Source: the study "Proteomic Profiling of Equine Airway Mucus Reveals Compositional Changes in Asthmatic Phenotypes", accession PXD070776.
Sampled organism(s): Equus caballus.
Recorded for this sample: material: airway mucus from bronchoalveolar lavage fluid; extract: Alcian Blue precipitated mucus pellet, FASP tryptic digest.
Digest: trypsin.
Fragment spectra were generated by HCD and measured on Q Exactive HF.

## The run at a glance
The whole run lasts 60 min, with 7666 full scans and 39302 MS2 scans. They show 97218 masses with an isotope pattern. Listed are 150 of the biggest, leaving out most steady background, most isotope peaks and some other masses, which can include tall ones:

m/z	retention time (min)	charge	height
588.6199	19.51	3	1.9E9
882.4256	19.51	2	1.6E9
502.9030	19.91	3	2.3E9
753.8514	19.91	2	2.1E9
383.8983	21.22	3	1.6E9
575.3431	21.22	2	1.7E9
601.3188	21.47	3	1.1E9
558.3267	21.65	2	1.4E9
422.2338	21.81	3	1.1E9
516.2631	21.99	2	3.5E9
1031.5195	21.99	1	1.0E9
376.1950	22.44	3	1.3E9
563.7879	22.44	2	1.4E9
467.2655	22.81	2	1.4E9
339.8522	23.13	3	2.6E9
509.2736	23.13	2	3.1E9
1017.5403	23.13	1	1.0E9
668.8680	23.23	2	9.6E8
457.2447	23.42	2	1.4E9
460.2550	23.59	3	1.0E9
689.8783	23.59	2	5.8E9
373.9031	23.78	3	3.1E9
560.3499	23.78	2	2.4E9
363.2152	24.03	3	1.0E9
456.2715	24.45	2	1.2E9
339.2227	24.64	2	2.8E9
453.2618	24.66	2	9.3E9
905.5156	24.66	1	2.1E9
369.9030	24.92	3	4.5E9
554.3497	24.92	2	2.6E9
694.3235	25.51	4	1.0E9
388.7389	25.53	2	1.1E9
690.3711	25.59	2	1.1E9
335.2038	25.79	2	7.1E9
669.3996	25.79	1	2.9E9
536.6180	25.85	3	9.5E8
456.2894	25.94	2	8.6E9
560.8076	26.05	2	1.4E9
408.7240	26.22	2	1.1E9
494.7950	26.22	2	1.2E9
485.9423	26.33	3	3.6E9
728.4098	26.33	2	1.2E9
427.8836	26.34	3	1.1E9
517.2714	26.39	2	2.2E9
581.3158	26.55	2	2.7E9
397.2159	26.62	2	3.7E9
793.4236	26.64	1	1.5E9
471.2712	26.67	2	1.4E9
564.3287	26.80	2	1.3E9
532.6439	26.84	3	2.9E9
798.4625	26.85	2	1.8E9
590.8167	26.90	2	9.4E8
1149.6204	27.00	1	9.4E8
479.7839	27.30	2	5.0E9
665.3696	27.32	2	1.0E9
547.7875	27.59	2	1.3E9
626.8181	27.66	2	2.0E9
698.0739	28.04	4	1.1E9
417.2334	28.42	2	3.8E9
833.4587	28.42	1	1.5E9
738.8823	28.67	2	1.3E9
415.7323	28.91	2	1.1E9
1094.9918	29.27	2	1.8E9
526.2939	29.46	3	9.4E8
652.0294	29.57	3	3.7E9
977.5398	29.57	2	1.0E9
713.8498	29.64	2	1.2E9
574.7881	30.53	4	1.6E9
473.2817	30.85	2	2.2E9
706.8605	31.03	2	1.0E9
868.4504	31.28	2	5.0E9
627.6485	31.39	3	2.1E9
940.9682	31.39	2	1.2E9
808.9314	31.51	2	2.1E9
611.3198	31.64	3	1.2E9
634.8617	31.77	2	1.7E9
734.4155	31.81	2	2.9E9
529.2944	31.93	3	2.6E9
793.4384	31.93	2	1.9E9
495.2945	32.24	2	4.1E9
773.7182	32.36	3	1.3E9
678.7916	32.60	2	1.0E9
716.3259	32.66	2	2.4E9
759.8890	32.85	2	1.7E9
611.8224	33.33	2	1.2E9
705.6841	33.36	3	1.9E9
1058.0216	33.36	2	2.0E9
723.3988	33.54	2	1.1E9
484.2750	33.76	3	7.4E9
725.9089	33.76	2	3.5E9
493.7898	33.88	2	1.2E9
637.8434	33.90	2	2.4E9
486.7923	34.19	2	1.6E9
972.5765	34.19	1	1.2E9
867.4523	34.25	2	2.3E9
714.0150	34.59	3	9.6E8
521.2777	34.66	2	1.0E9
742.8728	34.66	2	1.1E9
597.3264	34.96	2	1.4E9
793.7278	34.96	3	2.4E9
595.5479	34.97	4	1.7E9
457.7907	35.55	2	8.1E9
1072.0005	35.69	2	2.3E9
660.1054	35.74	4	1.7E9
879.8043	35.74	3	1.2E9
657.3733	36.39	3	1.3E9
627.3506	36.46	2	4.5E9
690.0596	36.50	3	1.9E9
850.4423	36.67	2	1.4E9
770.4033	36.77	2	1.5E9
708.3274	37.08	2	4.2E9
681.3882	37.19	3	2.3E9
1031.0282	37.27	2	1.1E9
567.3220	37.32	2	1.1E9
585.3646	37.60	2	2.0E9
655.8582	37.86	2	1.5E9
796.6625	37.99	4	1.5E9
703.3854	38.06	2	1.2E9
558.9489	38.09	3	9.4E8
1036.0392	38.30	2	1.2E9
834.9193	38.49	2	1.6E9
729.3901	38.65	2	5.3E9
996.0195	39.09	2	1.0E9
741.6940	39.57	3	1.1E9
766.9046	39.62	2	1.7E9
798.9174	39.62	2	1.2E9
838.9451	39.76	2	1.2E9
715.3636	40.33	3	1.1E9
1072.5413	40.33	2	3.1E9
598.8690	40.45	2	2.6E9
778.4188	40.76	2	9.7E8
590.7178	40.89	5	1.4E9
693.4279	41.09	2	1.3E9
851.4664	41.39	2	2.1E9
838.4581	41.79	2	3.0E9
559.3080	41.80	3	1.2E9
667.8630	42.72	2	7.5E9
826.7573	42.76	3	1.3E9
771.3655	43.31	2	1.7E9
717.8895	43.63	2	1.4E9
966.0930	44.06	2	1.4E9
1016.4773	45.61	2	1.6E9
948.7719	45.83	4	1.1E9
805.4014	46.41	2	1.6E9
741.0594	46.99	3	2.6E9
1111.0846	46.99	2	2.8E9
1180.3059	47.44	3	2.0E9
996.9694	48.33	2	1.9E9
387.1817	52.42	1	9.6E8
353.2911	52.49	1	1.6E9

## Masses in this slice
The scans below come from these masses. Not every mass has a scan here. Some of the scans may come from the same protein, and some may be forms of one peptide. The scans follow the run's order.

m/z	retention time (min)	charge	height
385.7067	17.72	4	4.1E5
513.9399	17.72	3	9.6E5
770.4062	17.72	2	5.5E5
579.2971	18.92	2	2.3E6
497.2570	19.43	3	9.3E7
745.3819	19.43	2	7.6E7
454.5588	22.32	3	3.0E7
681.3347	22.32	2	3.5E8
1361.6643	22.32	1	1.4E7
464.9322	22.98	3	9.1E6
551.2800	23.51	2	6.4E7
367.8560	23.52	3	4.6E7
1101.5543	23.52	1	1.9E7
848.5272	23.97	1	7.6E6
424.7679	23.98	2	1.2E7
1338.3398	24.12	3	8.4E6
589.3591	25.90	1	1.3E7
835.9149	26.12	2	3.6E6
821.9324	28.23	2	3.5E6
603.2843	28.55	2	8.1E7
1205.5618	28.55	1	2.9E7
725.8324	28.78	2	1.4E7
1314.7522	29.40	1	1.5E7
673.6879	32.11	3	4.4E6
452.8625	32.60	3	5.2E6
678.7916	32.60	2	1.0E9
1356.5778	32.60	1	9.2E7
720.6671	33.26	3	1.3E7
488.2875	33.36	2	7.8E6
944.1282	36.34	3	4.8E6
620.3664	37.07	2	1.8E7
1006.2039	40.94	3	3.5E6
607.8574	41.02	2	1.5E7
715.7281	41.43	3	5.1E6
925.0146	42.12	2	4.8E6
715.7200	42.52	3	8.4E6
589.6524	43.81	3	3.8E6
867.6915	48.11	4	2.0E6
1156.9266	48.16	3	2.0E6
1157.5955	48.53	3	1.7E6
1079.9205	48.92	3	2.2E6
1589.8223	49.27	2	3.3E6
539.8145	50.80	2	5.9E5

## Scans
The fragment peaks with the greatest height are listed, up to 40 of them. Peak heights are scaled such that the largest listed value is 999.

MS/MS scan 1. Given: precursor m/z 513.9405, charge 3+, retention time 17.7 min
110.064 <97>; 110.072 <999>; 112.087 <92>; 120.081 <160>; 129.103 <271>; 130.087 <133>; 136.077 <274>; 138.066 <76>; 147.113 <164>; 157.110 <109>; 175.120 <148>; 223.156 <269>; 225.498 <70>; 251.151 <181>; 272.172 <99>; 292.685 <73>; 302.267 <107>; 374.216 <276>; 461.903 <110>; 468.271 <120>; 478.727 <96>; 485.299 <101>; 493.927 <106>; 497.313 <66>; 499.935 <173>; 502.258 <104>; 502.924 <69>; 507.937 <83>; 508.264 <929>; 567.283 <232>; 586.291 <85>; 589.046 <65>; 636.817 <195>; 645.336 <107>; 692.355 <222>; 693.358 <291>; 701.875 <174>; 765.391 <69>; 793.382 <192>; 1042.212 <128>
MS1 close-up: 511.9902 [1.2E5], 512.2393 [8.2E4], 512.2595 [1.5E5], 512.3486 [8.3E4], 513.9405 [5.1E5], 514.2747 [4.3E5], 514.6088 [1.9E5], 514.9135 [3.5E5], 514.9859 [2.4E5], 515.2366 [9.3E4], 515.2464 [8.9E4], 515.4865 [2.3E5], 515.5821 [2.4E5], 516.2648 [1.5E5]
ID: HLRPC(cam)EYVGRPR
Confidence: 99%
Marked peaks:
110.072 immonium H
508.264 precursor-NH3+++
693.358 y11-NH3++
374.216 y6++
136.077 immonium Y
223.156 a2+
567.283 y9++
636.817 y10-NH3++
793.382 b6+
251.151 b2+
701.875 y11++
175.120 y1+
468.271 y4-NH3+
157.110 y1-H2O+
645.336 y10++
485.299 y4+
272.172 y2+
478.727 b7++
112.087 immonium R-NH3
507.937 precursor-H2O+++
292.685 y5++
765.391 a6+

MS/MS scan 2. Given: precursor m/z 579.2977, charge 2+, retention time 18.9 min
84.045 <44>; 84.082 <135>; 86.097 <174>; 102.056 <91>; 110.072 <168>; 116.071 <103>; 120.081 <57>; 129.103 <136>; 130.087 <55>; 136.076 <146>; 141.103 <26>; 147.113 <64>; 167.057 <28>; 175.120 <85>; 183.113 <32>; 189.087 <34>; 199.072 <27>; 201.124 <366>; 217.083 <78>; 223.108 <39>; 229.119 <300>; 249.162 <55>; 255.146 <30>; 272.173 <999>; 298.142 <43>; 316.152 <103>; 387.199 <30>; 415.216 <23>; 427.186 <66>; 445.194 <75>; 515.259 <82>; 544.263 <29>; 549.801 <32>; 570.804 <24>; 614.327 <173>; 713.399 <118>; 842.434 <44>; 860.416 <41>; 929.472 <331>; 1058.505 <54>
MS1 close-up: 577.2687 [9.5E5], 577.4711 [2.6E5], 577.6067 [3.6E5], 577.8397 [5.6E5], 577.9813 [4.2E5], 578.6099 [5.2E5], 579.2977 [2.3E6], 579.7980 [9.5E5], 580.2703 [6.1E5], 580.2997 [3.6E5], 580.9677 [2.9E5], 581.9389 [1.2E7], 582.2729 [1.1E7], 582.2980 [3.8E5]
ID: VESEVVQDPR
Confidence: 99%
Marked peaks:
272.173 y2+
201.124 a2+
929.472 y8+
229.119 b2+
614.327 y5+
713.399 y6+
316.152 b3+
102.056 immonium E
175.120 y1+
515.259 y4+
217.083 int ES
445.194 b4+
427.186 b4-H2O+
842.434 y7+
84.045 immonium E-H2O
298.142 b3-H2O+
189.087 int ES-CO
387.199 y3+
255.146 y2-NH3+
544.263 b5+
199.072 int ES-H2O

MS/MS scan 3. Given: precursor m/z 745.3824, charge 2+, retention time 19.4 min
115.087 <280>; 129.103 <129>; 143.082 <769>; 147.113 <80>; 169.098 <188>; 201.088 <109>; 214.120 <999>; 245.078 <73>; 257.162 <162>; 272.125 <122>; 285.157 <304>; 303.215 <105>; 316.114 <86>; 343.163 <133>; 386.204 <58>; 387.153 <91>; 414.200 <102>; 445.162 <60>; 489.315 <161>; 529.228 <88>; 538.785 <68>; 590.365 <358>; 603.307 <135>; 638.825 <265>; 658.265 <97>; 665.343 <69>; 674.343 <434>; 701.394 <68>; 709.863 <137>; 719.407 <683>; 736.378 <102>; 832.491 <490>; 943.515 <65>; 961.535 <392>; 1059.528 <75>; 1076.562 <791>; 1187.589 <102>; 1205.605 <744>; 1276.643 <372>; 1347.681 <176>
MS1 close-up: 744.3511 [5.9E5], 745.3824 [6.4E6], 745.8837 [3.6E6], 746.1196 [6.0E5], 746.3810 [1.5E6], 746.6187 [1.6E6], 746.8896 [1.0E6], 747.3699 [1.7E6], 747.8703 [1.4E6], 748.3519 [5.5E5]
ID: AAAAEDEIETSVRK
Confidence: 99%
Marked peaks:
214.120 b3+
1076.562 y9+
143.082 b2+
1205.605 y10+
719.407 y6+
832.491 y7+
674.343 y12++
961.535 y8+
1276.643 y11+
590.365 y5+
285.157 b4+
115.087 a2+
638.825 y11++
1347.681 y12+
257.162 a4+
489.315 y4+
709.863 y13++
603.307 y10++
343.163 int AAAE
129.103 y1-H2O+
272.125 int AAE
201.088 int AE
303.215 y2+
736.378 precursor-H2O++
414.200 b5+
1187.589 y10-H2O+
658.265 b7+
387.153 int AAED
529.228 b6+
316.114 int AED
147.113 y1+
1059.528 y9-NH3+
245.078 int ED
665.343 y12-H2O++
701.394 y6-H2O+
538.785 y9++
445.162 int AEDE
386.204 a5+

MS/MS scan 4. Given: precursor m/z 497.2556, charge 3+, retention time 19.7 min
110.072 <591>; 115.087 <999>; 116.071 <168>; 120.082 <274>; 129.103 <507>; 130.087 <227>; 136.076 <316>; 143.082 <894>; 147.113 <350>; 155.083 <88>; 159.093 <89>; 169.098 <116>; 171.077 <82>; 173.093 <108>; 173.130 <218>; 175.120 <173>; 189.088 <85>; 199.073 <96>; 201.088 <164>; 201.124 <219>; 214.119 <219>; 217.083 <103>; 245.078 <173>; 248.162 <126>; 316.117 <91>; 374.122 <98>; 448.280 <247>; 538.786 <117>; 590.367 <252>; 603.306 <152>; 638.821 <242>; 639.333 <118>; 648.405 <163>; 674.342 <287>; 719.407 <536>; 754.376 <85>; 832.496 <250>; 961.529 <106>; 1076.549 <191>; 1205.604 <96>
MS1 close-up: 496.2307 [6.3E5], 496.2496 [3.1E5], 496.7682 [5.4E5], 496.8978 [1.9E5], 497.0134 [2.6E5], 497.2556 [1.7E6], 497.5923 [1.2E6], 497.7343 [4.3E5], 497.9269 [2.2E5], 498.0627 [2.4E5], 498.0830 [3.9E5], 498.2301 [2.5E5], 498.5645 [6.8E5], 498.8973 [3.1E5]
The same neutral mass as scan 3, at another charge and at about the same time. Shared peaks include scan 3's y7+, y8+, y9+, y9++, y10+, y10++, y11++ and y12++.
ID: AAAAEDEIETSVRK
Confidence: 99%
Marked peaks:
115.087 a2+
143.082 b2+
719.407 y6+
129.103 y1-H2O+
147.113 y1+
674.342 y12++
590.367 y5+
832.496 y7+
638.821 y11++
130.087 y1-NH3+
214.119 b3+
1076.549 y9+
245.078 int ED
201.088 int AE
603.306 y10++
538.786 y9++
173.093 int AE-CO
961.529 y8+
217.083 int ED-CO
374.122 int EDE
1205.604 y10+
316.117 int AED
189.088 int TS
171.077 int TS-H2O

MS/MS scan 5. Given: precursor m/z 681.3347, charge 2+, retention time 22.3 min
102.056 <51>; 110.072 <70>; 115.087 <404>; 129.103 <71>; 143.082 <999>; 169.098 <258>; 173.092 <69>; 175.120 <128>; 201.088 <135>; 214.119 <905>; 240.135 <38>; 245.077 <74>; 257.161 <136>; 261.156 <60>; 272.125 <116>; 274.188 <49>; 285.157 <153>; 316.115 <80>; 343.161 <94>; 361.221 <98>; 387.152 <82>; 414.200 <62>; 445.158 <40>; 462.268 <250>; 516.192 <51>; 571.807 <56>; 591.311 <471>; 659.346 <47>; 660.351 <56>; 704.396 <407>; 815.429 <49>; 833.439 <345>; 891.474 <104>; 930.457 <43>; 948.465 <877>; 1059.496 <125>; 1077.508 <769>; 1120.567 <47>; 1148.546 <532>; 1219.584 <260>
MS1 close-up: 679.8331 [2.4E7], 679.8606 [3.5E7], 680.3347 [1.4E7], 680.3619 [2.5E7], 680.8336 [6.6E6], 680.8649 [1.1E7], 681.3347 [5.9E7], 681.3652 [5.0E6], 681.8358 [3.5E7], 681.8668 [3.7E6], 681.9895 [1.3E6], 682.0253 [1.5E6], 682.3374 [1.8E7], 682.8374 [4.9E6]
Against scan 4, this peptide measures about 128.09 Da lighter. Shared peaks include scan 4's b2+ and b3+. Moved by the same mass: that scan's y5+ to 462.268 (y4+ here), y6+ to 591.311 (y5+ here), y7+ to 704.396 (y6+ here), y8+ to 833.439 (y7+ here), y9+ to 948.465 (y8+ here).
ID: AAAAEDEIETSVR
Confidence: 99%
Marked peaks:
143.082 b2+
214.119 b3+
948.465 y8+
1077.508 y9+
1148.546 y10+
591.311 y5+
704.396 y6+
115.087 a2+
833.439 y7+
1219.584 y11+
462.268 y4+
285.157 b4+
257.161 y2-NH3+
201.088 int AE
175.120 y1+
1059.496 y9-H2O+
272.125 int AAE
361.221 y3+
343.161 int AAAE
387.152 int AAED
316.115 int AED
245.077 int ED
173.092 int AE-CO
414.200 b5+
102.056 immonium E
274.188 y2+
815.429 y7-H2O+
930.457 y8-H2O+
445.158 int AEDE

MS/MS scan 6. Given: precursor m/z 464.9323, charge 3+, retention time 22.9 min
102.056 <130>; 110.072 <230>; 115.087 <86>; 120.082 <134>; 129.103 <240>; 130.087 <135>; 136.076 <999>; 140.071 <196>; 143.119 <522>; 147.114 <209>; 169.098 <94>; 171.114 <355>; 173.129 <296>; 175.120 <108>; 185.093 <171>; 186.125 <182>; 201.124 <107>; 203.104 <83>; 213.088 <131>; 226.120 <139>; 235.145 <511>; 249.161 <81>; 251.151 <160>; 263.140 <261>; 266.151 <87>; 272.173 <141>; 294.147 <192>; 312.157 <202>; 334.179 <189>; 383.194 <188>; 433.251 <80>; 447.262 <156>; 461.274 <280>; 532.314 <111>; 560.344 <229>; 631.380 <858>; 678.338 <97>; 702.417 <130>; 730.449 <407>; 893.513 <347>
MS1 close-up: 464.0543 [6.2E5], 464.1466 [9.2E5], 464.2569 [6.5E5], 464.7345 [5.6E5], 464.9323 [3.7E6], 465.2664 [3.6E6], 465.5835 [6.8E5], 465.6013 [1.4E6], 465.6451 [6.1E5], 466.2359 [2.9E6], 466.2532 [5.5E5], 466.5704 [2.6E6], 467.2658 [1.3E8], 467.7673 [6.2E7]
ID: ETVAVYVAVK(cam)EK
Confidence: 70%
Marked peaks:
136.076 immonium Y
631.380 y5+
143.119 int VA-CO
235.145 int VY-CO
730.449 y6+
171.114 int VA
893.513 y7+
173.129 int TV-CO
461.274 y3+
263.140 int VY
129.103 y1-H2O+
560.344 y4+
147.114 y1+
312.157 b3-H2O+
334.179 int AVY
383.194 b4-H2O+
447.262 y7++
130.087 y1-NH3+
213.088 b2-H2O+
102.056 a1+
532.314 y9++
201.124 int TV
203.104 a2+

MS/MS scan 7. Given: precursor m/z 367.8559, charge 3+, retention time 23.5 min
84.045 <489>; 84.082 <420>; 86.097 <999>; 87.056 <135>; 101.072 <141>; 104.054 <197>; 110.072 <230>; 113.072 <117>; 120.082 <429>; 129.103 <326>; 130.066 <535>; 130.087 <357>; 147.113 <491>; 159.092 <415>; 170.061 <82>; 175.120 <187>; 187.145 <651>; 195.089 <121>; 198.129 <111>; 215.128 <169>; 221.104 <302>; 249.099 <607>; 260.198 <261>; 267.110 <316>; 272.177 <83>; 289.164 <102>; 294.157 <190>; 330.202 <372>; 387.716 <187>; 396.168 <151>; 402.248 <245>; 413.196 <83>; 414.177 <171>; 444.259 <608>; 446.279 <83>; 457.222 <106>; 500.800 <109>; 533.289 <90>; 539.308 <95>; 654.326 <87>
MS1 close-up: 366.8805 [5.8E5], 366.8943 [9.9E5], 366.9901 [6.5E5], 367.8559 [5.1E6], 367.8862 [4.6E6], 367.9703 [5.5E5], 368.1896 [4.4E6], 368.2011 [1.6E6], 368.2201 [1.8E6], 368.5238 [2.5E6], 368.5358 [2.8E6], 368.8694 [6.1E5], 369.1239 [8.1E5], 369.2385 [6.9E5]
ID: EHFQNWLK
Confidence: 98%
Marked peaks:
86.097 immonium L/I
249.099 b2-H2O+
147.113 y1+
84.045 immonium E-H2O
120.082 immonium F
84.082 immonium K-NH3
159.092 immonium W
130.087 y1-NH3+
129.103 y1-H2O+
267.110 b2+
260.198 y2+
110.072 immonium H
414.177 b3+
215.128 y3-NH3++
396.168 b3-H2O+
101.072 immonium Q
87.056 immonium N
413.196 int HFQ
446.279 y3+

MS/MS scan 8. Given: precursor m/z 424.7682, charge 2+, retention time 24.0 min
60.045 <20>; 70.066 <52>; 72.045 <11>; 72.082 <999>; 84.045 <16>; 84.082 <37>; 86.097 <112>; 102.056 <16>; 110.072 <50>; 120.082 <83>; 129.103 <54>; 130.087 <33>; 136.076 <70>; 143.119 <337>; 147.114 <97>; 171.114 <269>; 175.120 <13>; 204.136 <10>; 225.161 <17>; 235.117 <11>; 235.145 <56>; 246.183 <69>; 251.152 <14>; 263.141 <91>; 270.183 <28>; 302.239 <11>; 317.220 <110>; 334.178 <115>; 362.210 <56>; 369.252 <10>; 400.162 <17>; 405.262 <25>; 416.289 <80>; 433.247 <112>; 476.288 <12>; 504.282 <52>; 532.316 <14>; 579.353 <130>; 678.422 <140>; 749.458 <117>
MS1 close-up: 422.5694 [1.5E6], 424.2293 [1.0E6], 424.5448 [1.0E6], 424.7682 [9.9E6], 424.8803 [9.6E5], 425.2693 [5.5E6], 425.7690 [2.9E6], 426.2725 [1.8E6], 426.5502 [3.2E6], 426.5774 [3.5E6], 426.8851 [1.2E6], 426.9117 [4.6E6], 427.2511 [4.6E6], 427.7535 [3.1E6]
ID: VAVYVAVK
Confidence: 99%
Marked peaks:
72.082 immonium V
143.119 a2+
171.114 b2+
678.422 y6+
579.353 y5+
749.458 y7+
334.178 int AVY
433.247 b4+
317.220 y3+
147.114 y1+
263.141 int VY
416.289 y4+
136.076 immonium Y
246.183 y2+
235.145 int VY-CO
362.210 int VYV
129.103 y1-H2O+
84.082 immonium K-NH3
130.087 y1-NH3+
270.183 b3+
532.316 b5+

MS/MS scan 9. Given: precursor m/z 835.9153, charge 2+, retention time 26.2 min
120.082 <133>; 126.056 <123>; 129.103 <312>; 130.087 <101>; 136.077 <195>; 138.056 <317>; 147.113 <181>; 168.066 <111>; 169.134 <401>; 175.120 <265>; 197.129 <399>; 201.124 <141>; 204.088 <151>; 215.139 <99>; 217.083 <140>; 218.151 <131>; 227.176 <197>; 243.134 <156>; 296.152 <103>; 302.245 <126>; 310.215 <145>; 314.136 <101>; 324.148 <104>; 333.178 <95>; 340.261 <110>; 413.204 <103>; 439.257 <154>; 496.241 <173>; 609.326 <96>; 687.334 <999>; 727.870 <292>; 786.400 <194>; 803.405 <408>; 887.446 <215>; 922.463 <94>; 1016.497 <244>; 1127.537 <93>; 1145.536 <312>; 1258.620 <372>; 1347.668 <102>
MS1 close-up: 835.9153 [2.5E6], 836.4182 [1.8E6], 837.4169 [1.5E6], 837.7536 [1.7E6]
ID: SEPVLEETVPEDAQK
Confidence: 98%
Marked peaks:
687.334 y6+
169.134 int PV-CO
197.129 int PV
1258.620 y11+
129.103 y1-H2O+
1145.536 y10+
727.870 y13++
1016.497 y9+
887.446 y8+
786.400 y7+
147.113 y1+
243.134 int LE
439.257 int EPVL
310.215 int PVL
201.124 int TV
217.083 b2+
413.204 b4+
314.136 b3+
130.087 y1-NH3+
215.139 int LE-CO

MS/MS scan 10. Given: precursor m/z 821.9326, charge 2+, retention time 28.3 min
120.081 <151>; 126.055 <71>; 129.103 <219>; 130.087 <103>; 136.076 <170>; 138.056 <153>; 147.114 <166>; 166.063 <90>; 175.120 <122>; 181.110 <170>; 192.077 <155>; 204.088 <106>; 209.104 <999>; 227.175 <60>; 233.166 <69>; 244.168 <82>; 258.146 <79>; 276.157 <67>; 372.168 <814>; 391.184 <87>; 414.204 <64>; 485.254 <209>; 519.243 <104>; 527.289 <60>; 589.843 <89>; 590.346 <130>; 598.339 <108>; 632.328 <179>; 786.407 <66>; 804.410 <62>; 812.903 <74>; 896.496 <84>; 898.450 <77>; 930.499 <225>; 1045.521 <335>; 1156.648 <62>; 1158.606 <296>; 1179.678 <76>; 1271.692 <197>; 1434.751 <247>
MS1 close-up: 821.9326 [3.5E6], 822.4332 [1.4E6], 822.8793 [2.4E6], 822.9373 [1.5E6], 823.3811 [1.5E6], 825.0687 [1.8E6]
ID: AHYILN(deam)GQILQDEK
Confidence: 99%
Marked peaks:
209.104 b2+
372.168 b3+
1045.521 y9+
1158.606 y10+
1434.751 y12+
930.499 y8+
129.103 y1-H2O+
485.254 b4+
1271.692 y11+
632.328 y5+
181.110 a2+
136.076 immonium Y
147.114 y1+
598.339 b5+
519.243 y4+
130.087 y1-NH3+
391.184 y3+
258.146 y2-H2O+
898.450 b8+
276.157 y2+
786.407 y13++
414.204 int LN(deam)GQ
227.175 int IL

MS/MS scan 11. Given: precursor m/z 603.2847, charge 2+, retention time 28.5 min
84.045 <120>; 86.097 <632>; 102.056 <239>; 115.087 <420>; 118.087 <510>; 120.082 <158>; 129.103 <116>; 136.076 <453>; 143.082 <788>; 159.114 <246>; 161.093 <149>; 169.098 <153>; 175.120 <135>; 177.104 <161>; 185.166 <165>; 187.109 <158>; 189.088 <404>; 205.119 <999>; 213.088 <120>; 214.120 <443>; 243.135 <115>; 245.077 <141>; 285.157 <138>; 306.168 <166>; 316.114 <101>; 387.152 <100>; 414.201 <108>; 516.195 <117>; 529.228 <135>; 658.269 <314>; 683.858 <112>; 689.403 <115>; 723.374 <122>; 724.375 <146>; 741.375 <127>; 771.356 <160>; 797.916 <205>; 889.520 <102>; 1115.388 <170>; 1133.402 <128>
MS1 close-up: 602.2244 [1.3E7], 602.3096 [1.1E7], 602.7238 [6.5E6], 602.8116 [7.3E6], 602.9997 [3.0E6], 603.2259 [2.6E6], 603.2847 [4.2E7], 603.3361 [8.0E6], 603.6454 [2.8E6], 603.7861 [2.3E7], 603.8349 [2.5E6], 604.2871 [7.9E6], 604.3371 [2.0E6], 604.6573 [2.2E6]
Compared with scan 5, the neutral mass is about 156.10 Da lighter. Recurring here: that scan's b2+, b3+, b4+ and b5+. Moved by the same mass: that scan's y2+ to 118.087 (y1+ here), y3+ to 205.119 (y2+ here), y4+ to 306.168 (y3+ here).
ID: AAAAEDEIETSV
Confidence: 99%
Marked peaks:
205.119 y2+
143.082 b2+
86.097 immonium L/I
118.087 y1+
214.120 b3+
115.087 a2+
189.088 int TS
658.269 b7+
102.056 immonium E
306.168 y3+
771.356 b8+
187.109 y2-H2O+
161.093 int TS-CO
245.077 int ED
285.157 b4+
529.228 b6+
84.045 immonium E-H2O
243.135 int EI
414.201 b5+
316.114 int AED
387.152 int AAED

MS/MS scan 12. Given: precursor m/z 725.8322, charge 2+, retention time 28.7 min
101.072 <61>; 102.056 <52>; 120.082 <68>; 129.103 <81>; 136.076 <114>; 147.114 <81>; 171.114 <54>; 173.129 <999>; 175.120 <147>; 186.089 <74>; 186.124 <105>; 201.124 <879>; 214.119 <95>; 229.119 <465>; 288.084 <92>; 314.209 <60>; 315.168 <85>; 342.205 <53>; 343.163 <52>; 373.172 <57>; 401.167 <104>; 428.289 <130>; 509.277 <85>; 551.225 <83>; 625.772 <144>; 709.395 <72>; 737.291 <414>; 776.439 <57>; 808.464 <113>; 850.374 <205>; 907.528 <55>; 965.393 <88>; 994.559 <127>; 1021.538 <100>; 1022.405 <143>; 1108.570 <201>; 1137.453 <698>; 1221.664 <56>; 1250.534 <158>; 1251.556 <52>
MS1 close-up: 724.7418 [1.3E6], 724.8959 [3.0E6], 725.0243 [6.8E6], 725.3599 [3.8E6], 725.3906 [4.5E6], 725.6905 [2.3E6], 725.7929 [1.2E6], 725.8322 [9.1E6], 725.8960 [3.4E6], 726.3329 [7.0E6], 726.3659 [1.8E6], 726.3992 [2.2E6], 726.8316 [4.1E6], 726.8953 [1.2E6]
ID: SLLN(deam)GDIGEC(cam)TDR
Confidence: 98%
Marked peaks:
173.129 a2+
201.124 b2+
1137.453 y10+
229.119 int LN(deam)
737.291 y6+
850.374 y7+
1250.534 y11+
175.120 y1+
625.772 y11++
401.167 int LN(deam)GD
288.084 int N(deam)GD
965.393 y8+
551.225 y4+
314.209 b3+
171.114 int IG
342.205 int LLN(deam)
343.163 int GDIG
102.056 immonium E

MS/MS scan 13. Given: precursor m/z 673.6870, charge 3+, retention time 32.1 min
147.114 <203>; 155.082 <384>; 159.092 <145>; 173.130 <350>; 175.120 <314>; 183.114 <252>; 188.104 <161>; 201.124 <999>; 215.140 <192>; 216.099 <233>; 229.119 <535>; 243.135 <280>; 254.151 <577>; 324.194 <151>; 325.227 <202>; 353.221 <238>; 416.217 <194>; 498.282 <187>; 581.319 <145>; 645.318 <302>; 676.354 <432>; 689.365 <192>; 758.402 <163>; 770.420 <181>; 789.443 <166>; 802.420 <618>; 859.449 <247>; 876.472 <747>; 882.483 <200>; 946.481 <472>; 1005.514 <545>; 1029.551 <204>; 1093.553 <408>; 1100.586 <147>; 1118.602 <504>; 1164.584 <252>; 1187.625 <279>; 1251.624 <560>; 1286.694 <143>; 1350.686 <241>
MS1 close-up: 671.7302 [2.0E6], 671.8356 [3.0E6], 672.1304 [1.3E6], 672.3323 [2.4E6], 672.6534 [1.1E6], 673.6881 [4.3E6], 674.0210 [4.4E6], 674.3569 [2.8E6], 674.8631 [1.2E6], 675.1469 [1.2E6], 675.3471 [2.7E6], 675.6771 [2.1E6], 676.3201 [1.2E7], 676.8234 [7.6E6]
ID: LSNTPGVVSAFSTIM(ox)SVHR
Confidence: 99%
Marked peaks:
201.124 b2+
802.420 y15++
254.151 int PGV
1251.624 y11+
946.481 y8+
1093.553 y9+
155.082 int PG
173.130 a2+
175.120 y1+
645.318 y5+
1187.625 y11-CH4SO+
183.114 b2-H2O+
1164.584 y10+
859.449 y7+
1350.686 y12+
353.221 int PGVV
216.099 int NT
1029.551 y9-CH4SO+
882.483 y8-CH4SO+
416.217 b4+
215.140 int TI
498.282 y4+
770.420 y15-CH4SO++
758.402 y6+
188.104 int NT-CO
1100.586 y10-CH4SO+
581.319 y5-CH4SO+
1286.694 y12-CH4SO+
Probable co-eluting peptide: EVLESLTEEAVK [z=2] - y1+ 147.114, b2+ 229.119, y6+ 676.354, y7+ 789.443, y8+ 876.472, y9+ 1005.514, y10+ 1118.602

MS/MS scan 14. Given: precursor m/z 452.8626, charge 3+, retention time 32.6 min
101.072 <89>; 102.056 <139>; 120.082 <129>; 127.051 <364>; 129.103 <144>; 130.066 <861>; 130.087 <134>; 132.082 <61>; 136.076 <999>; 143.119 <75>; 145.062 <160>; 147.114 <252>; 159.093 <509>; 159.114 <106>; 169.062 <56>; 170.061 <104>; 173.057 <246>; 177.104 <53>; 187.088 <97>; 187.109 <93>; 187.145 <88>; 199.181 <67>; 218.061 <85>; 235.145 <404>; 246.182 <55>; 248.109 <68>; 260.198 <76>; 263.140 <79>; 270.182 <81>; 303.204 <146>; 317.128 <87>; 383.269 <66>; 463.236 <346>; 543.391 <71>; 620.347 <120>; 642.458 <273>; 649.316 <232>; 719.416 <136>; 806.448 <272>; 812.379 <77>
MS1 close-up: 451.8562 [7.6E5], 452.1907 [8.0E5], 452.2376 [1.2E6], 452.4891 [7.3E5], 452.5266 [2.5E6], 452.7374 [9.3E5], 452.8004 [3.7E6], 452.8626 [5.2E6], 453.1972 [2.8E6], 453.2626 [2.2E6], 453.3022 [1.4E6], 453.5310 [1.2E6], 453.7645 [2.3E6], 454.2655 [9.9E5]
ID: GDEGWYWC(cam)GVK
Confidence: 99%
Marked peaks:
136.076 immonium Y
159.093 immonium W
463.236 y4+
147.114 y1+
173.057 b2+
649.316 y5+
145.062 a2+
303.204 y3+
129.103 y1-H2O+
102.056 immonium E
130.087 y1-NH3+
317.128 int C(cam)GV
218.061 int C(cam)G
812.379 y6+
246.182 y2+

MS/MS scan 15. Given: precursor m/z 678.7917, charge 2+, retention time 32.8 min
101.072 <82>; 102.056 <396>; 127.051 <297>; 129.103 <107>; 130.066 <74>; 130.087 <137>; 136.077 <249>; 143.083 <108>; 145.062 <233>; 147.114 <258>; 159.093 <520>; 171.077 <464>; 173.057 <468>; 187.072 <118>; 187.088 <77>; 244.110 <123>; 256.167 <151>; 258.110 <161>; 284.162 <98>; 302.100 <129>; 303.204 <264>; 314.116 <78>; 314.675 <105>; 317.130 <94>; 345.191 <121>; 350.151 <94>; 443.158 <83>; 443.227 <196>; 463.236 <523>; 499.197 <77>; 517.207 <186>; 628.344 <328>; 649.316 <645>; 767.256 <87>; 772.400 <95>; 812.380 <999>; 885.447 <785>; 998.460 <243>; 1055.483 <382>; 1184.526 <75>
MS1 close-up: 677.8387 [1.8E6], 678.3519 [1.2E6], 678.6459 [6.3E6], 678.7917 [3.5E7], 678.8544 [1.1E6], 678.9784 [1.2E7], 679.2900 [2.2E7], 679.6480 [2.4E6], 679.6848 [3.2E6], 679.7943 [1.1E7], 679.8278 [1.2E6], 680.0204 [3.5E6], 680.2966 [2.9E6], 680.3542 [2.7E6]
Same neutral mass as scan 14, at another charge and at about the same time. Shared peaks include scan 14's b2+, y1+, y3+, y4+, y5+ and y6+.
ID: GDEGWYWC(cam)GVK
Confidence: 99%
Marked peaks:
812.380 y6+
649.316 y5+
463.236 y4+
159.093 immonium W
173.057 b2+
102.056 immonium E
1055.483 y8+
303.204 y3+
147.114 y1+
136.077 immonium Y
998.460 y7+
145.062 a2+
130.087 y1-NH3+
302.100 b3+
244.110 int GW
187.072 int EG
129.103 y1-H2O+
350.151 int WY
317.130 int C(cam)GV
1184.526 y9+

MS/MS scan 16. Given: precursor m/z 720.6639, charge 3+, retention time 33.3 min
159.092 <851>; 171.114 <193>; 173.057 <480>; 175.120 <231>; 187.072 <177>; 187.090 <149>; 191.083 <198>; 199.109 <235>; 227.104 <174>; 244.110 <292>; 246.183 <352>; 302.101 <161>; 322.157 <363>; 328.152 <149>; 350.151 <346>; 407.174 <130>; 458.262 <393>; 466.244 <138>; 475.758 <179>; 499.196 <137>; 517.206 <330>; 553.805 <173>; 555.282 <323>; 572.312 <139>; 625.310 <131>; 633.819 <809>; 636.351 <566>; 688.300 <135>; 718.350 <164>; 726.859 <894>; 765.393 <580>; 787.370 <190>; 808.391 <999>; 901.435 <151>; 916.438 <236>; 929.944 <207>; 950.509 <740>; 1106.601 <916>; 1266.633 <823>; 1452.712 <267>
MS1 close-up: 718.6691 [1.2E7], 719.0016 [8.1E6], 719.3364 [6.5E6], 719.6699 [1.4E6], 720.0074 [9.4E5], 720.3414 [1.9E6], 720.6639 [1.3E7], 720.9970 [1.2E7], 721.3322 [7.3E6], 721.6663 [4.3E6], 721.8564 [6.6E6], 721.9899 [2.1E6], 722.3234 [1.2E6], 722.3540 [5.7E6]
Relative to scan 15, the neutral mass is about 803.40 Da heavier. Shared peaks include that scan's b2+ and b3+. Shifted by that mass: scan 15's y1+ to 950.509 (y7+ here), y3+ to 1106.601 (y9+ here), y4+ to 1266.633 (y10+ here), y5+ to 1452.712 (y11+ here).
ID: GDEGWYWC(cam)GVK(cam)EGLQYR
Confidence: 90%
Marked peaks:
808.391 y12++
1106.601 y9+
726.859 y11++
159.092 immonium W
1266.633 y10+
633.819 y10++
950.509 y7+
765.393 y6+
636.351 y5+
173.057 b2+
322.157 int WY-CO
350.151 int WY
244.110 int GW
1452.712 y11+
175.120 y1+
929.944 y14++
171.114 int GL
475.758 y7++
187.072 int EG
553.805 y9++
718.350 y11-NH3++
302.101 b3+
901.435 y13++
466.244 y3+
625.310 y10-NH3++
407.174 int GWY

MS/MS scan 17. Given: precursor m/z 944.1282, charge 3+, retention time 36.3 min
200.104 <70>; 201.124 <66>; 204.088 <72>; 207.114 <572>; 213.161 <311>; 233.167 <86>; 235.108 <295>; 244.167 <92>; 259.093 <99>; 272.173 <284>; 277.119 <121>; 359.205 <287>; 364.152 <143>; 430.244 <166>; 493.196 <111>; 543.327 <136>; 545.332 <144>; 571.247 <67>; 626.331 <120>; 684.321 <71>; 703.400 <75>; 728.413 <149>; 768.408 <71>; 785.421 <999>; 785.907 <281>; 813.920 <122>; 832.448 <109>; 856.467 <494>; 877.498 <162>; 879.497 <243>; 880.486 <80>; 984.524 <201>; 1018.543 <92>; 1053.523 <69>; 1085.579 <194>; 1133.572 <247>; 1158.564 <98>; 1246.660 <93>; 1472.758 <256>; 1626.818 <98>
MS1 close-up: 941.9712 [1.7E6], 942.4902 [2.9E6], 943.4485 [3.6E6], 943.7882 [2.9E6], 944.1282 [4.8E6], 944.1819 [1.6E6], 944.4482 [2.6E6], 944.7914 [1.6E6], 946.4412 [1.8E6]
ID: no confident match

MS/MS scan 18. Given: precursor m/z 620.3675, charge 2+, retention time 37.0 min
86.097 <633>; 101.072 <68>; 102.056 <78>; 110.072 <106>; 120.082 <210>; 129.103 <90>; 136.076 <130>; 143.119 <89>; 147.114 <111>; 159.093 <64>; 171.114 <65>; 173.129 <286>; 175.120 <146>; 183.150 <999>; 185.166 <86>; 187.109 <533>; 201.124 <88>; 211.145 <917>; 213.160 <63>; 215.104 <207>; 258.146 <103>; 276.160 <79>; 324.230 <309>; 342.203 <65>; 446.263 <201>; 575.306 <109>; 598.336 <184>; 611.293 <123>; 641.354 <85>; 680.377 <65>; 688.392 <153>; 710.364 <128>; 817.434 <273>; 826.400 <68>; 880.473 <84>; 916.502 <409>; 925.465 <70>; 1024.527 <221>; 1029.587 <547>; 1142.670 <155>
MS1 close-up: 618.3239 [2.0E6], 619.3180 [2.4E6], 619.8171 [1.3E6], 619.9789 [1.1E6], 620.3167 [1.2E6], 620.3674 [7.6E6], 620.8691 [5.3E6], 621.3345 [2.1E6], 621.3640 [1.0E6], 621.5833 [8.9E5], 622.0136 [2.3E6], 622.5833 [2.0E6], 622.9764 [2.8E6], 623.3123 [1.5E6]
ID: PLLVELEGIEK
Confidence: 99%
Marked peaks:
183.150 a2+
211.145 b2+
86.097 immonium L/I
1029.587 y9+
916.502 y8+
324.230 b3+
817.434 y7+
446.263 y4+
1142.670 y10+
688.392 y6+
147.114 y1+
575.306 y5+
258.146 y2-H2O+
129.103 y1-H2O+
143.119 int GI-CO
185.166 int LV-CO
276.160 y2+
102.056 immonium E
171.114 int GI
342.203 int LVE
213.160 int LV

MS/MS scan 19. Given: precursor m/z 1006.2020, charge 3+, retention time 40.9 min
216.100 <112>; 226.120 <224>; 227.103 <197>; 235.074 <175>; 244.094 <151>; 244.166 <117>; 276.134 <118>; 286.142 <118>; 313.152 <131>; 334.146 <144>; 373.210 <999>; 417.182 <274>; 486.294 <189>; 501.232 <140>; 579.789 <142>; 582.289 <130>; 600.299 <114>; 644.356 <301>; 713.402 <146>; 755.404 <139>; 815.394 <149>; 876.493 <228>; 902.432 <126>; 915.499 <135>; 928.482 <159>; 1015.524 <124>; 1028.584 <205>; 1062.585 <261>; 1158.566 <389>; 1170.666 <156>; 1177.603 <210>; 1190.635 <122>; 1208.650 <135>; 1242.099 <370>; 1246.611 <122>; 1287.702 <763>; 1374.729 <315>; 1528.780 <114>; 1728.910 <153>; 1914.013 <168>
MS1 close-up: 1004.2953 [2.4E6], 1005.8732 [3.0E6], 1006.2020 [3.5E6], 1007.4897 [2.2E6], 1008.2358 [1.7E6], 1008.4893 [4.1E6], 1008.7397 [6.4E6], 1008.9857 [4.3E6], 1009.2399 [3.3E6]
ID: AVDQSVLLM(ox)KPEAELSPQSVYNLLPEK picked at isotope +2
Confidence: 85%
Marked peaks:
373.210 y3+
1287.702 y11+
1374.729 y12+
644.356 y11++
1062.585 y9+
876.493 y7+
226.120 int PQ
227.103 int PE
486.294 y4+
1914.013 y17+
244.094 int DQ
501.232 b5+
313.152 int SPQ
582.289 b6-H2O+
1190.635 y10+
286.142 b3+
600.299 b6+
216.100 int QS

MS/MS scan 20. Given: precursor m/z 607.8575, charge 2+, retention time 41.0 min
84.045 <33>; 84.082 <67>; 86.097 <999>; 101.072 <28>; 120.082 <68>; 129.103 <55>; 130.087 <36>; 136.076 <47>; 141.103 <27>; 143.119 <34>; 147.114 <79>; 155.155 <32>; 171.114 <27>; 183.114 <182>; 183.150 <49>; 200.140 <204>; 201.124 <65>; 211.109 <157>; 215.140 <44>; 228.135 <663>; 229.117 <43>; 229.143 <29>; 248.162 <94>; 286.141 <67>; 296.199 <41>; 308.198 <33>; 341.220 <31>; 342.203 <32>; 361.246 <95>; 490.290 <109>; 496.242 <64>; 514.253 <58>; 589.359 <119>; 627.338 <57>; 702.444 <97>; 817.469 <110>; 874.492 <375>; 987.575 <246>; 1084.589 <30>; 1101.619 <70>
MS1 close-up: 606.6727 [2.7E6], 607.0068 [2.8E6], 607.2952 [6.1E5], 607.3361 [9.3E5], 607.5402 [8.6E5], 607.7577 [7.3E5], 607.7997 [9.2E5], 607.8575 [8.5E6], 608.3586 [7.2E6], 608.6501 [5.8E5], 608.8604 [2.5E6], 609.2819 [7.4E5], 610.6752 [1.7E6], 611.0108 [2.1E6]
ID: LNLGDIVELTK
Confidence: 99%
Marked peaks:
86.097 immonium L/I
228.135 b2+
874.492 y8+
987.575 y9+
200.140 a2+
211.109 b2-NH3+
589.359 y5+
817.469 y7+
490.290 y4+
702.444 y6+
361.246 y3+
248.162 y2+
147.114 y1+
1101.619 y10+
286.141 int LGD
84.082 immonium K-NH3
496.242 b5-NH3+
129.103 y1-H2O+
215.140 int LT
130.087 y1-NH3+
143.119 int LG-CO
84.045 immonium E-H2O
342.203 int IVE
341.220 b3+
1084.589 y10-NH3+
171.114 int LG

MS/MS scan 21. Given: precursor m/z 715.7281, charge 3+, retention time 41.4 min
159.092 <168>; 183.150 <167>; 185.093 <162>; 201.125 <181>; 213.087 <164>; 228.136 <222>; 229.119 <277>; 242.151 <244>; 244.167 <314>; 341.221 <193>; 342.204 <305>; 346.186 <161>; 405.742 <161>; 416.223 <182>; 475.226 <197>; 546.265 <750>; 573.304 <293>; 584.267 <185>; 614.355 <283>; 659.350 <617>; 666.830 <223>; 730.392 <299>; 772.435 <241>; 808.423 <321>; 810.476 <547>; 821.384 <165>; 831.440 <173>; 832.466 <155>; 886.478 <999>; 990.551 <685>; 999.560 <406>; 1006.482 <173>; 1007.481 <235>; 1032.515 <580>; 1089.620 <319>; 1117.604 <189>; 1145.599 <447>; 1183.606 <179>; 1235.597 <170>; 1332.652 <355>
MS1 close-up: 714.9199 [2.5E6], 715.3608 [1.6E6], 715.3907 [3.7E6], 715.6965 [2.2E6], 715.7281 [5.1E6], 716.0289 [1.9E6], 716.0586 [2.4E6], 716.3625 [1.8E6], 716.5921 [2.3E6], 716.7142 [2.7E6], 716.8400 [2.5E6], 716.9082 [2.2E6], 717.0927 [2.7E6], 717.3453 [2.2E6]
ID: ERFSPLTSNLINLLAENGR picked at isotope +1
Confidence: 99%
Marked peaks:
886.478 y8+
546.265 y5+
659.350 y6+
1032.515 b9+
1145.599 b10+
999.560 y9+
730.392 b6+
573.304 b10++
772.435 y7+
228.136 int NL
475.226 y4+
341.221 int NLI
1117.604 a10+
416.223 b7++
831.440 b7+
185.093 int SP
346.186 y3+

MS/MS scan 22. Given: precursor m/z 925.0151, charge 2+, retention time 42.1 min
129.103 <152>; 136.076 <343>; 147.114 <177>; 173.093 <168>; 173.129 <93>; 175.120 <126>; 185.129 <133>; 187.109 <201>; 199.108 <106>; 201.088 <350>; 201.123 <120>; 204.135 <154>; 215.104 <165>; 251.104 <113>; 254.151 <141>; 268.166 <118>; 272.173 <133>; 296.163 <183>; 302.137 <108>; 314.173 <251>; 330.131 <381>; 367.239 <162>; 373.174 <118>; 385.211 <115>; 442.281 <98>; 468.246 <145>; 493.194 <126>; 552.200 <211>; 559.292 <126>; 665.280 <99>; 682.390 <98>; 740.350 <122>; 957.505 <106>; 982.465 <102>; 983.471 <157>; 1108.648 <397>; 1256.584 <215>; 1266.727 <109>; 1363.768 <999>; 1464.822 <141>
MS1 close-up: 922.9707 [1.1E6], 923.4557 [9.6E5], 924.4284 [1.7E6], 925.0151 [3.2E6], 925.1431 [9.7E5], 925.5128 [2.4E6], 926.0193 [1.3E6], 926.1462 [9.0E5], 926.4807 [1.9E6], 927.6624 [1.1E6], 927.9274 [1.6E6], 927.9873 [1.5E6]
ID: EALATPSAPTLYQVFIK
Confidence: 90%
Marked peaks:
1363.768 y12+
1108.648 y9+
201.088 b2+
136.076 immonium Y
314.173 b3+
296.163 b3-H2O+
147.114 y1+
173.093 a2+
129.103 y1-H2O+
468.246 b5-H2O+
1464.822 y13+
185.129 int AL
385.211 b4+
1266.727 y11+
199.108 int TP
682.390 y12++

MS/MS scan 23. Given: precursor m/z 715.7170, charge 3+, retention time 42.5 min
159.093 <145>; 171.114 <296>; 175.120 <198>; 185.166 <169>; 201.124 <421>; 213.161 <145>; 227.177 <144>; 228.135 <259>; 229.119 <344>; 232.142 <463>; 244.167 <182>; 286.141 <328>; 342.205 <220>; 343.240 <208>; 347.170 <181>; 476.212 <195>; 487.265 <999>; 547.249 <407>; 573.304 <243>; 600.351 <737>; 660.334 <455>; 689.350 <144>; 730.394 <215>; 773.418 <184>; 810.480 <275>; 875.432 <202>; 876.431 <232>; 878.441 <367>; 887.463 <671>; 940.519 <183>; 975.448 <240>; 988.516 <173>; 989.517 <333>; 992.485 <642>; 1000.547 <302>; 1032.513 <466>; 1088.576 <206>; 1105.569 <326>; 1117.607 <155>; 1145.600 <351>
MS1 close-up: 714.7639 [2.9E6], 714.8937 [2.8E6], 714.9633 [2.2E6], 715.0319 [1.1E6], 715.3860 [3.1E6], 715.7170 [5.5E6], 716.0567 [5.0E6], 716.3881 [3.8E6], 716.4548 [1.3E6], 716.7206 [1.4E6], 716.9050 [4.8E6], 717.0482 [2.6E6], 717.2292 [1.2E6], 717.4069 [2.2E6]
ID: ERFSPLTSNLINLLAEN(deam)GR
Confidence: 99%
Marked peaks:
887.463 y8+
1032.513 b9+
232.142 y2+
660.334 y6+
547.249 y5+
1145.600 b10+
1000.547 y9+
573.304 b10++
730.394 b6+
175.120 y1+
476.212 y4+
773.418 y7+
347.170 y3+
1117.607 a10+

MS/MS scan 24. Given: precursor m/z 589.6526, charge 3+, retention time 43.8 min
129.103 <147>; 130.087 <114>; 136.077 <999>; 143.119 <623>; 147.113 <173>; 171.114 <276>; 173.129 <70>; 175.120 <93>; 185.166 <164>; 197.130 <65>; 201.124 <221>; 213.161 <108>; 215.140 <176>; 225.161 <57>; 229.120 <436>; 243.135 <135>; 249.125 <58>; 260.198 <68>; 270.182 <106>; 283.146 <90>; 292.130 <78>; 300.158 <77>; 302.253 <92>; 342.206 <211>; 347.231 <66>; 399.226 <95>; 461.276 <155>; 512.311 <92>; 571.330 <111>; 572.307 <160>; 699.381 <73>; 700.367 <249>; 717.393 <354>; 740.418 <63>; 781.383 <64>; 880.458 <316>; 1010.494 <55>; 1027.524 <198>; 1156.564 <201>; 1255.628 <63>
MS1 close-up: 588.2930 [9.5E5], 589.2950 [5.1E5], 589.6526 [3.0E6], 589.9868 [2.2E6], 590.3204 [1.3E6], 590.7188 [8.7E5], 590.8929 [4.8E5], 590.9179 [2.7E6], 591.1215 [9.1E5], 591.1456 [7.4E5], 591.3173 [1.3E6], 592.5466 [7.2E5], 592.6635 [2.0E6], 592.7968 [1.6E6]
ID: GLVELVEFYQQNSLK
Confidence: 99%
Marked peaks:
136.077 immonium Y
143.119 a2+
229.120 int VE
717.393 y6+
880.458 y7+
171.114 b2+
700.367 y6-NH3+
201.124 int SL
342.206 int LVE
1156.564 y9+
1027.524 y8+
215.140 int EL-CO
147.113 y1+
185.166 int LV-CO
572.307 y5-NH3+
461.276 y4+
129.103 y1-H2O+
243.135 int EL
130.087 y1-NH3+
571.330 y5-H2O+
213.161 int LV
270.182 b3+
399.226 b4+
512.311 b5+
292.130 int YQ
699.381 y6-H2O+
173.129 int SL-CO
260.198 y2+
347.231 y3+
1255.628 y10+
740.418 b7+
1010.494 y8-NH3+

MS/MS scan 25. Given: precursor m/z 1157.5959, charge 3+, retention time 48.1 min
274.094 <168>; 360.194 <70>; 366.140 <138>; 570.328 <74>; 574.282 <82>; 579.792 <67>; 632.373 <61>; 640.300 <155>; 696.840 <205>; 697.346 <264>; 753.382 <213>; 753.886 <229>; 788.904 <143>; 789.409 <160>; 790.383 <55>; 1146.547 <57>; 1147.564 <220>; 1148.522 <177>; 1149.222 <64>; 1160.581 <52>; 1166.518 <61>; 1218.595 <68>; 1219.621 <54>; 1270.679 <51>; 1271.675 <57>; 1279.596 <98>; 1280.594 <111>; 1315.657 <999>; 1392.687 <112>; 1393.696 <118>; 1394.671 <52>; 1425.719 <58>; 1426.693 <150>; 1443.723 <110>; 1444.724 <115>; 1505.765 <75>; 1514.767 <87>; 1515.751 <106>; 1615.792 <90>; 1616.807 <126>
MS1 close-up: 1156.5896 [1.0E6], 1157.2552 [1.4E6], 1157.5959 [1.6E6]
ID: APSAEVEMTSYLLLAYLTAQPAPSSEDLSVASR picked at isotope +3
Confidence: 90%
Marked peaks:
1315.657 y13+
1147.564 y11+
1148.522 b11-H2O+
1426.693 y14-NH3+
1616.807 y16+ iso1
1393.696 b13+ iso1
1444.724 y14+ iso1
1392.687 b13+
1280.594 b12+ iso1
1443.723 y14+
1279.596 b12+
1615.792 y16+
1514.767 y15+
574.282 y11++
1505.765 b14+
1218.595 y12+
632.373 y6+
1166.518 b11+
1425.719 y14-H2O+

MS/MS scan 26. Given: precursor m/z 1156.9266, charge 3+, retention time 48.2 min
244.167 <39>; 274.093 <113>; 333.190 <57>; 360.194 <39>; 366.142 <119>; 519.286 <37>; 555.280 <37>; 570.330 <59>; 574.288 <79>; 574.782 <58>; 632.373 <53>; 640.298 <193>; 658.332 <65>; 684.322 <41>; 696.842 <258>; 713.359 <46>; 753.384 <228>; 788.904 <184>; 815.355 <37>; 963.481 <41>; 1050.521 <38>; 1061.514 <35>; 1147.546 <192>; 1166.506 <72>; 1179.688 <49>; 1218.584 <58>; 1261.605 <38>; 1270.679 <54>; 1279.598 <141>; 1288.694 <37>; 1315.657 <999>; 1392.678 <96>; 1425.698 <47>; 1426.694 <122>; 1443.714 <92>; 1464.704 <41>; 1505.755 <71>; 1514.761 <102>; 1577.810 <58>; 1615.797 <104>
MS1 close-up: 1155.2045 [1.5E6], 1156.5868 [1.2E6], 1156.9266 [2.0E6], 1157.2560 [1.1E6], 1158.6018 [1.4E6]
ID: APSAEVEMTSYLLLAYLTAQPAPSSEDLSVASR picked at isotope +1
Confidence: 98%
Marked peaks:
1315.657 y13+
1147.546 y11+
1279.598 b12+
1426.694 y14-NH3+
1615.797 y16+
1514.761 y15+
1392.678 b13+
1443.714 y14+
574.288 y11++
1166.506 b11+
1505.755 b14+
658.332 y13++
1218.584 y12+
333.190 y3+
632.373 y6+
1425.698 y14-H2O+
713.359 y14-H2O++
963.481 y9+
684.322 b7+
1050.521 y10+
815.355 b8+
519.286 y5+
555.280 b6+

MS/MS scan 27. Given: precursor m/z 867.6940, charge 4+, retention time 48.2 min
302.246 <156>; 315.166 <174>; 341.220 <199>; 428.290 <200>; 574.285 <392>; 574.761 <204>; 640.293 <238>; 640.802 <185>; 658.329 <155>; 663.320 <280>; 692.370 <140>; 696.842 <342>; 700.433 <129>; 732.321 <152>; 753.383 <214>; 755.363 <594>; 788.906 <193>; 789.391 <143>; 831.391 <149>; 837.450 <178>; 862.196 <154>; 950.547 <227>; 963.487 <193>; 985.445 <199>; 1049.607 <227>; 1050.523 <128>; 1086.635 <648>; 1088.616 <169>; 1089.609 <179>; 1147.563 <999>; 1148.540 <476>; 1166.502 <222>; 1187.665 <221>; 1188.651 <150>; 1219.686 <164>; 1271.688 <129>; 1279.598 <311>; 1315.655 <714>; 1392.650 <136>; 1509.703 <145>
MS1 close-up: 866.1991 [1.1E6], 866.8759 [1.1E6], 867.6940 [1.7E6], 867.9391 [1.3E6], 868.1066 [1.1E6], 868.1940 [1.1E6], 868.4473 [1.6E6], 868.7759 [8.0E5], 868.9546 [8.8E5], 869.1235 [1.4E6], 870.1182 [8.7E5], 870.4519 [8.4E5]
ID: APSAEVEMTSYLLLAYLTAQPAPSSEDLSVASR
Confidence: 60%
Marked peaks:
1147.563 y11+
1315.655 y13+
574.285 y11++
1279.598 b12+
1166.502 b11+
985.445 b10-H2O+
963.487 y9+
658.329 y13++
1392.650 b13+
1050.523 y10+

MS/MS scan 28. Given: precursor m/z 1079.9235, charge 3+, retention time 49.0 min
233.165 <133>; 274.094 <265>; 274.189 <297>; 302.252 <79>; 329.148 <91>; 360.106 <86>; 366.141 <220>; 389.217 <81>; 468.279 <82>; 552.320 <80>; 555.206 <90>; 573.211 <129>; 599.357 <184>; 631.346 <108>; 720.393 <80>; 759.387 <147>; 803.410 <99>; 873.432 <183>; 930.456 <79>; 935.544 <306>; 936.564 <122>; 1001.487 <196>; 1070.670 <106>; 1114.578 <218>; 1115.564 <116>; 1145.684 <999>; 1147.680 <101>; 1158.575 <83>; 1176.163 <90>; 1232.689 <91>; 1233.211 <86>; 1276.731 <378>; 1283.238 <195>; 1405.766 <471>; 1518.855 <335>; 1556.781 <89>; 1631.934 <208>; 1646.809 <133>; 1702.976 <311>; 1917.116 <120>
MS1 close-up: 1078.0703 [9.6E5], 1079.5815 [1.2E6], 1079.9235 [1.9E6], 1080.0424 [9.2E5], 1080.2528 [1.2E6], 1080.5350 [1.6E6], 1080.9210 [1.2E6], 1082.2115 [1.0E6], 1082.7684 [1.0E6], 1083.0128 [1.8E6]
ID: GGVDDEVTLSAYITIALLEMPLPVTHQVVR picked at isotope +1
Confidence: 90%
Marked peaks:
1145.684 y10+
1405.766 y12+
1276.731 y11+
1518.855 y13+
1702.976 y15+
935.544 y8+
274.189 y2+
1631.934 y14+
1283.238 y23++
573.211 b6+
1917.116 y17+
329.148 b4+
1176.163 y21++
555.206 b6-H2O+
360.106 int DDE
468.279 y8++

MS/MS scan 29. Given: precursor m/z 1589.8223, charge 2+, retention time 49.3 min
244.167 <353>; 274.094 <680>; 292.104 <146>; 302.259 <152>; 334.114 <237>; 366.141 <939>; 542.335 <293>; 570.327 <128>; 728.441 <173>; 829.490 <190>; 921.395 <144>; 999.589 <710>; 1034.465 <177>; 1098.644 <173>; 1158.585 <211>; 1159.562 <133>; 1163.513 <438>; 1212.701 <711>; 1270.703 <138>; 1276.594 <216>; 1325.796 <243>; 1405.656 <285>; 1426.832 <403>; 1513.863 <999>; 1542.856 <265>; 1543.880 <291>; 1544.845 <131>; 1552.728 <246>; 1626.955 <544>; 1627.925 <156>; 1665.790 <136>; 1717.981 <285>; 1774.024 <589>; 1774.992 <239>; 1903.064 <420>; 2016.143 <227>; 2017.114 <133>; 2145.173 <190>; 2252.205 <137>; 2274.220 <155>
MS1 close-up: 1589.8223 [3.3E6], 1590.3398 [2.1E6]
ID: IEGLTDEFEELEFLSTINVGLTSVANLPK
Confidence: 90%
Marked peaks:
1513.863 y15+
1212.701 y12+
999.589 y10+
1774.024 y17+
1626.955 y16+
1163.513 b10+
1903.064 y18+
1426.832 y14+
244.167 y2+
542.335 y5+
1405.656 b12+
1552.728 b13+
1325.796 y13+
2016.143 y19+
1276.594 b11+
829.490 y8+
2145.173 y20+
1034.465 b9+
728.441 y7+
1098.644 y11+
2274.220 y21+
1665.790 b14+

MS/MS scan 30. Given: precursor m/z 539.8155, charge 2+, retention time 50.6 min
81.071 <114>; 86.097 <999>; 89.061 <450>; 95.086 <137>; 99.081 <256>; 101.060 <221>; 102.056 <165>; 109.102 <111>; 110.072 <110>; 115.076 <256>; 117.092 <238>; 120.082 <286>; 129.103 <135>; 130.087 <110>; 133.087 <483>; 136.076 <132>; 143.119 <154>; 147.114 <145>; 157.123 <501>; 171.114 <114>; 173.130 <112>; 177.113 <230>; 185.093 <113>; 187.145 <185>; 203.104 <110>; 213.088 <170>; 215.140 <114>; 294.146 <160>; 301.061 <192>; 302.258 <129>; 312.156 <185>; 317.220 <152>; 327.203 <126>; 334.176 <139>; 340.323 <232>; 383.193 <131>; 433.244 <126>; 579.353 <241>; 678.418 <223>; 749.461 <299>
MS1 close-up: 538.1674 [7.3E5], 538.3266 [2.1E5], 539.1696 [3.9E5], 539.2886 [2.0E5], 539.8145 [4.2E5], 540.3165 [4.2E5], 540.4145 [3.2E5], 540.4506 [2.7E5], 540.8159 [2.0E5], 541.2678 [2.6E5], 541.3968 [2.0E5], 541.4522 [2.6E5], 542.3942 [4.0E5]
Compared with scan 8, the neutral mass is about 230.09 Da heavier. Shared peaks include that scan's y1+, y3+, y5+, y6+ and y7+.
ID: ETVAVYVAVK
Confidence: 99%
Marked peaks:
749.461 y7+
579.353 y5+
678.418 y6+
312.156 b3-H2O+
213.088 b2-H2O+
102.056 a1+
317.220 y3+
147.114 y1+
334.176 int AVY
129.103 y1-H2O+
136.076 immonium Y
383.193 b4-H2O+
433.244 int VAVY
130.087 y1-NH3+
203.104 a2+

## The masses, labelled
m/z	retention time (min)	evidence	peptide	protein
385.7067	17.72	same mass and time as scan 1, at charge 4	HLRPC(cam)EYVGRPR	KNG1
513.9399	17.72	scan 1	HLRPC(cam)EYVGRPR	KNG1
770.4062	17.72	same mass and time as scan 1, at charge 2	HLRPC(cam)EYVGRPR	KNG1
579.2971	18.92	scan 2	VESEVVQDPR	PIGR
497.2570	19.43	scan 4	AAAAEDEIETSVRK	PIGR
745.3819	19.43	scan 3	AAAAEDEIETSVRK	PIGR
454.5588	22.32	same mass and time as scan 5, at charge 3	AAAAEDEIETSVR	PIGR
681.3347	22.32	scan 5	AAAAEDEIETSVR	PIGR
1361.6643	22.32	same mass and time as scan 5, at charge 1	AAAAEDEIETSVR	PIGR
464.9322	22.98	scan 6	ETVAVYVAVK(cam)EK (uncertain)	PIGR, if the peptide is right
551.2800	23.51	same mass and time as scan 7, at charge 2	EHFQNWLK	TAGLN2
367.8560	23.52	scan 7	EHFQNWLK	TAGLN2
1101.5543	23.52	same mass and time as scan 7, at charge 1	EHFQNWLK	TAGLN2
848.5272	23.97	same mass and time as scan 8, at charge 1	VAVYVAVK	PIGR
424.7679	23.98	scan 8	VAVYVAVK	PIGR
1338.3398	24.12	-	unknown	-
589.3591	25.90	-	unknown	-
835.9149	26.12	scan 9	SEPVLEETVPEDAQK	G3BP1
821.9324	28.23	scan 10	AHYILN(deam)GQILQDEK	Pregnancy zone protein (F6REX3)
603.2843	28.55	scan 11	AAAAEDEIETSV	PIGR
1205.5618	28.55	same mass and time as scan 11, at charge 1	AAAAEDEIETSV	PIGR
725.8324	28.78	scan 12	SLLN(deam)GDIGEC(cam)TDR	KNG1
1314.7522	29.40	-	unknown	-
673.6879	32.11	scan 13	LSNTPGVVSAFSTIM(ox)SVHR	ATP5PO
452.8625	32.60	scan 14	GDEGWYWC(cam)GVK	PIGR
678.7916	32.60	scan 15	GDEGWYWC(cam)GVK	PIGR
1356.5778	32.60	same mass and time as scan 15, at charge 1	GDEGWYWC(cam)GVK	PIGR
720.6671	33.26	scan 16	GDEGWYWC(cam)GVK(cam)EGLQYR	PIGR
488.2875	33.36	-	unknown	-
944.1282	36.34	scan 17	unknown	-
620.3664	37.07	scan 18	PLLVELEGIEK	Pregnancy zone protein (F6REX3)
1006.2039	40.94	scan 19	AVDQSVLLM(ox)KPEAELSPQSVYNLLPEK picked at isotope +2	Pregnancy zone protein (F6REX3)
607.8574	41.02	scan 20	LNLGDIVELTK	VAV1
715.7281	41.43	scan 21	ERFSPLTSNLINLLAENGR picked at isotope +1	ATP5PO
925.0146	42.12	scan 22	EALATPSAPTLYQVFIK	VAV1
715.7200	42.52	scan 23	ERFSPLTSNLINLLAEN(deam)GR	ATP5PO
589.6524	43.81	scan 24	GLVELVEFYQQNSLK	VAV1
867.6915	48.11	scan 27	APSAEVEMTSYLLLAYLTAQPAPSSEDLSVASR (uncertain)	Pregnancy zone protein (F6REX3), if the peptide is right
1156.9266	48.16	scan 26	APSAEVEMTSYLLLAYLTAQPAPSSEDLSVASR picked at isotope +1	Pregnancy zone protein (F6REX3)
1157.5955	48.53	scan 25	APSAEVEMTSYLLLAYLTAQPAPSSEDLSVASR picked at isotope +3	Pregnancy zone protein (F6REX3)
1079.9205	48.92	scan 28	GGVDDEVTLSAYITIALLEMPLPVTHQVVR picked at isotope +1	Pregnancy zone protein (F6REX3)
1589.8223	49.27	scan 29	IEGLTDEFEELEFLSTINVGLTSVANLPK	ANP32A
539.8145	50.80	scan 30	ETVAVYVAVK	PIGR

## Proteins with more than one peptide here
- Scans 1 and 12: 2 peptides of Thiol proteinase inhibitor (KNG1, F7C0D9). These scans cover residues 222-234 and 405-416 of its 429 residues.
- Scans 2, 3, 4, 5, 8, 11, 14, 15, 16 and 30: 8 peptides of Polymeric immunoglobulin receptor (PIGR, A0A9L0T780). These scans cover residues 639-665 and 679-702 of its 862 residues. Scan 6 may belong here too.
- Scans 10, 18, 19, 25, 26 and 28: 5 peptides of Pregnancy zone protein (LOC100061763, F6REX3). These scans cover residues 476-489, 597-623, 908-918, 1099-1128 and 1206-1238 of its 1477 residues. Scan 27 may belong here too.
- Scans 13, 21 and 23: 2 peptides of ATP synthase peripheral stalk subunit OSCP, mitochondrial (ATP5PO, A0A9L0SXV8). These scans cover residues 113-150 of its 227 residues.
- Scans 20, 22 and 24: 3 peptides of Proto-oncogene vav (VAV1, F6VK33). These scans cover residues 256-272, 619-629 and 737-751 of its 845 residues.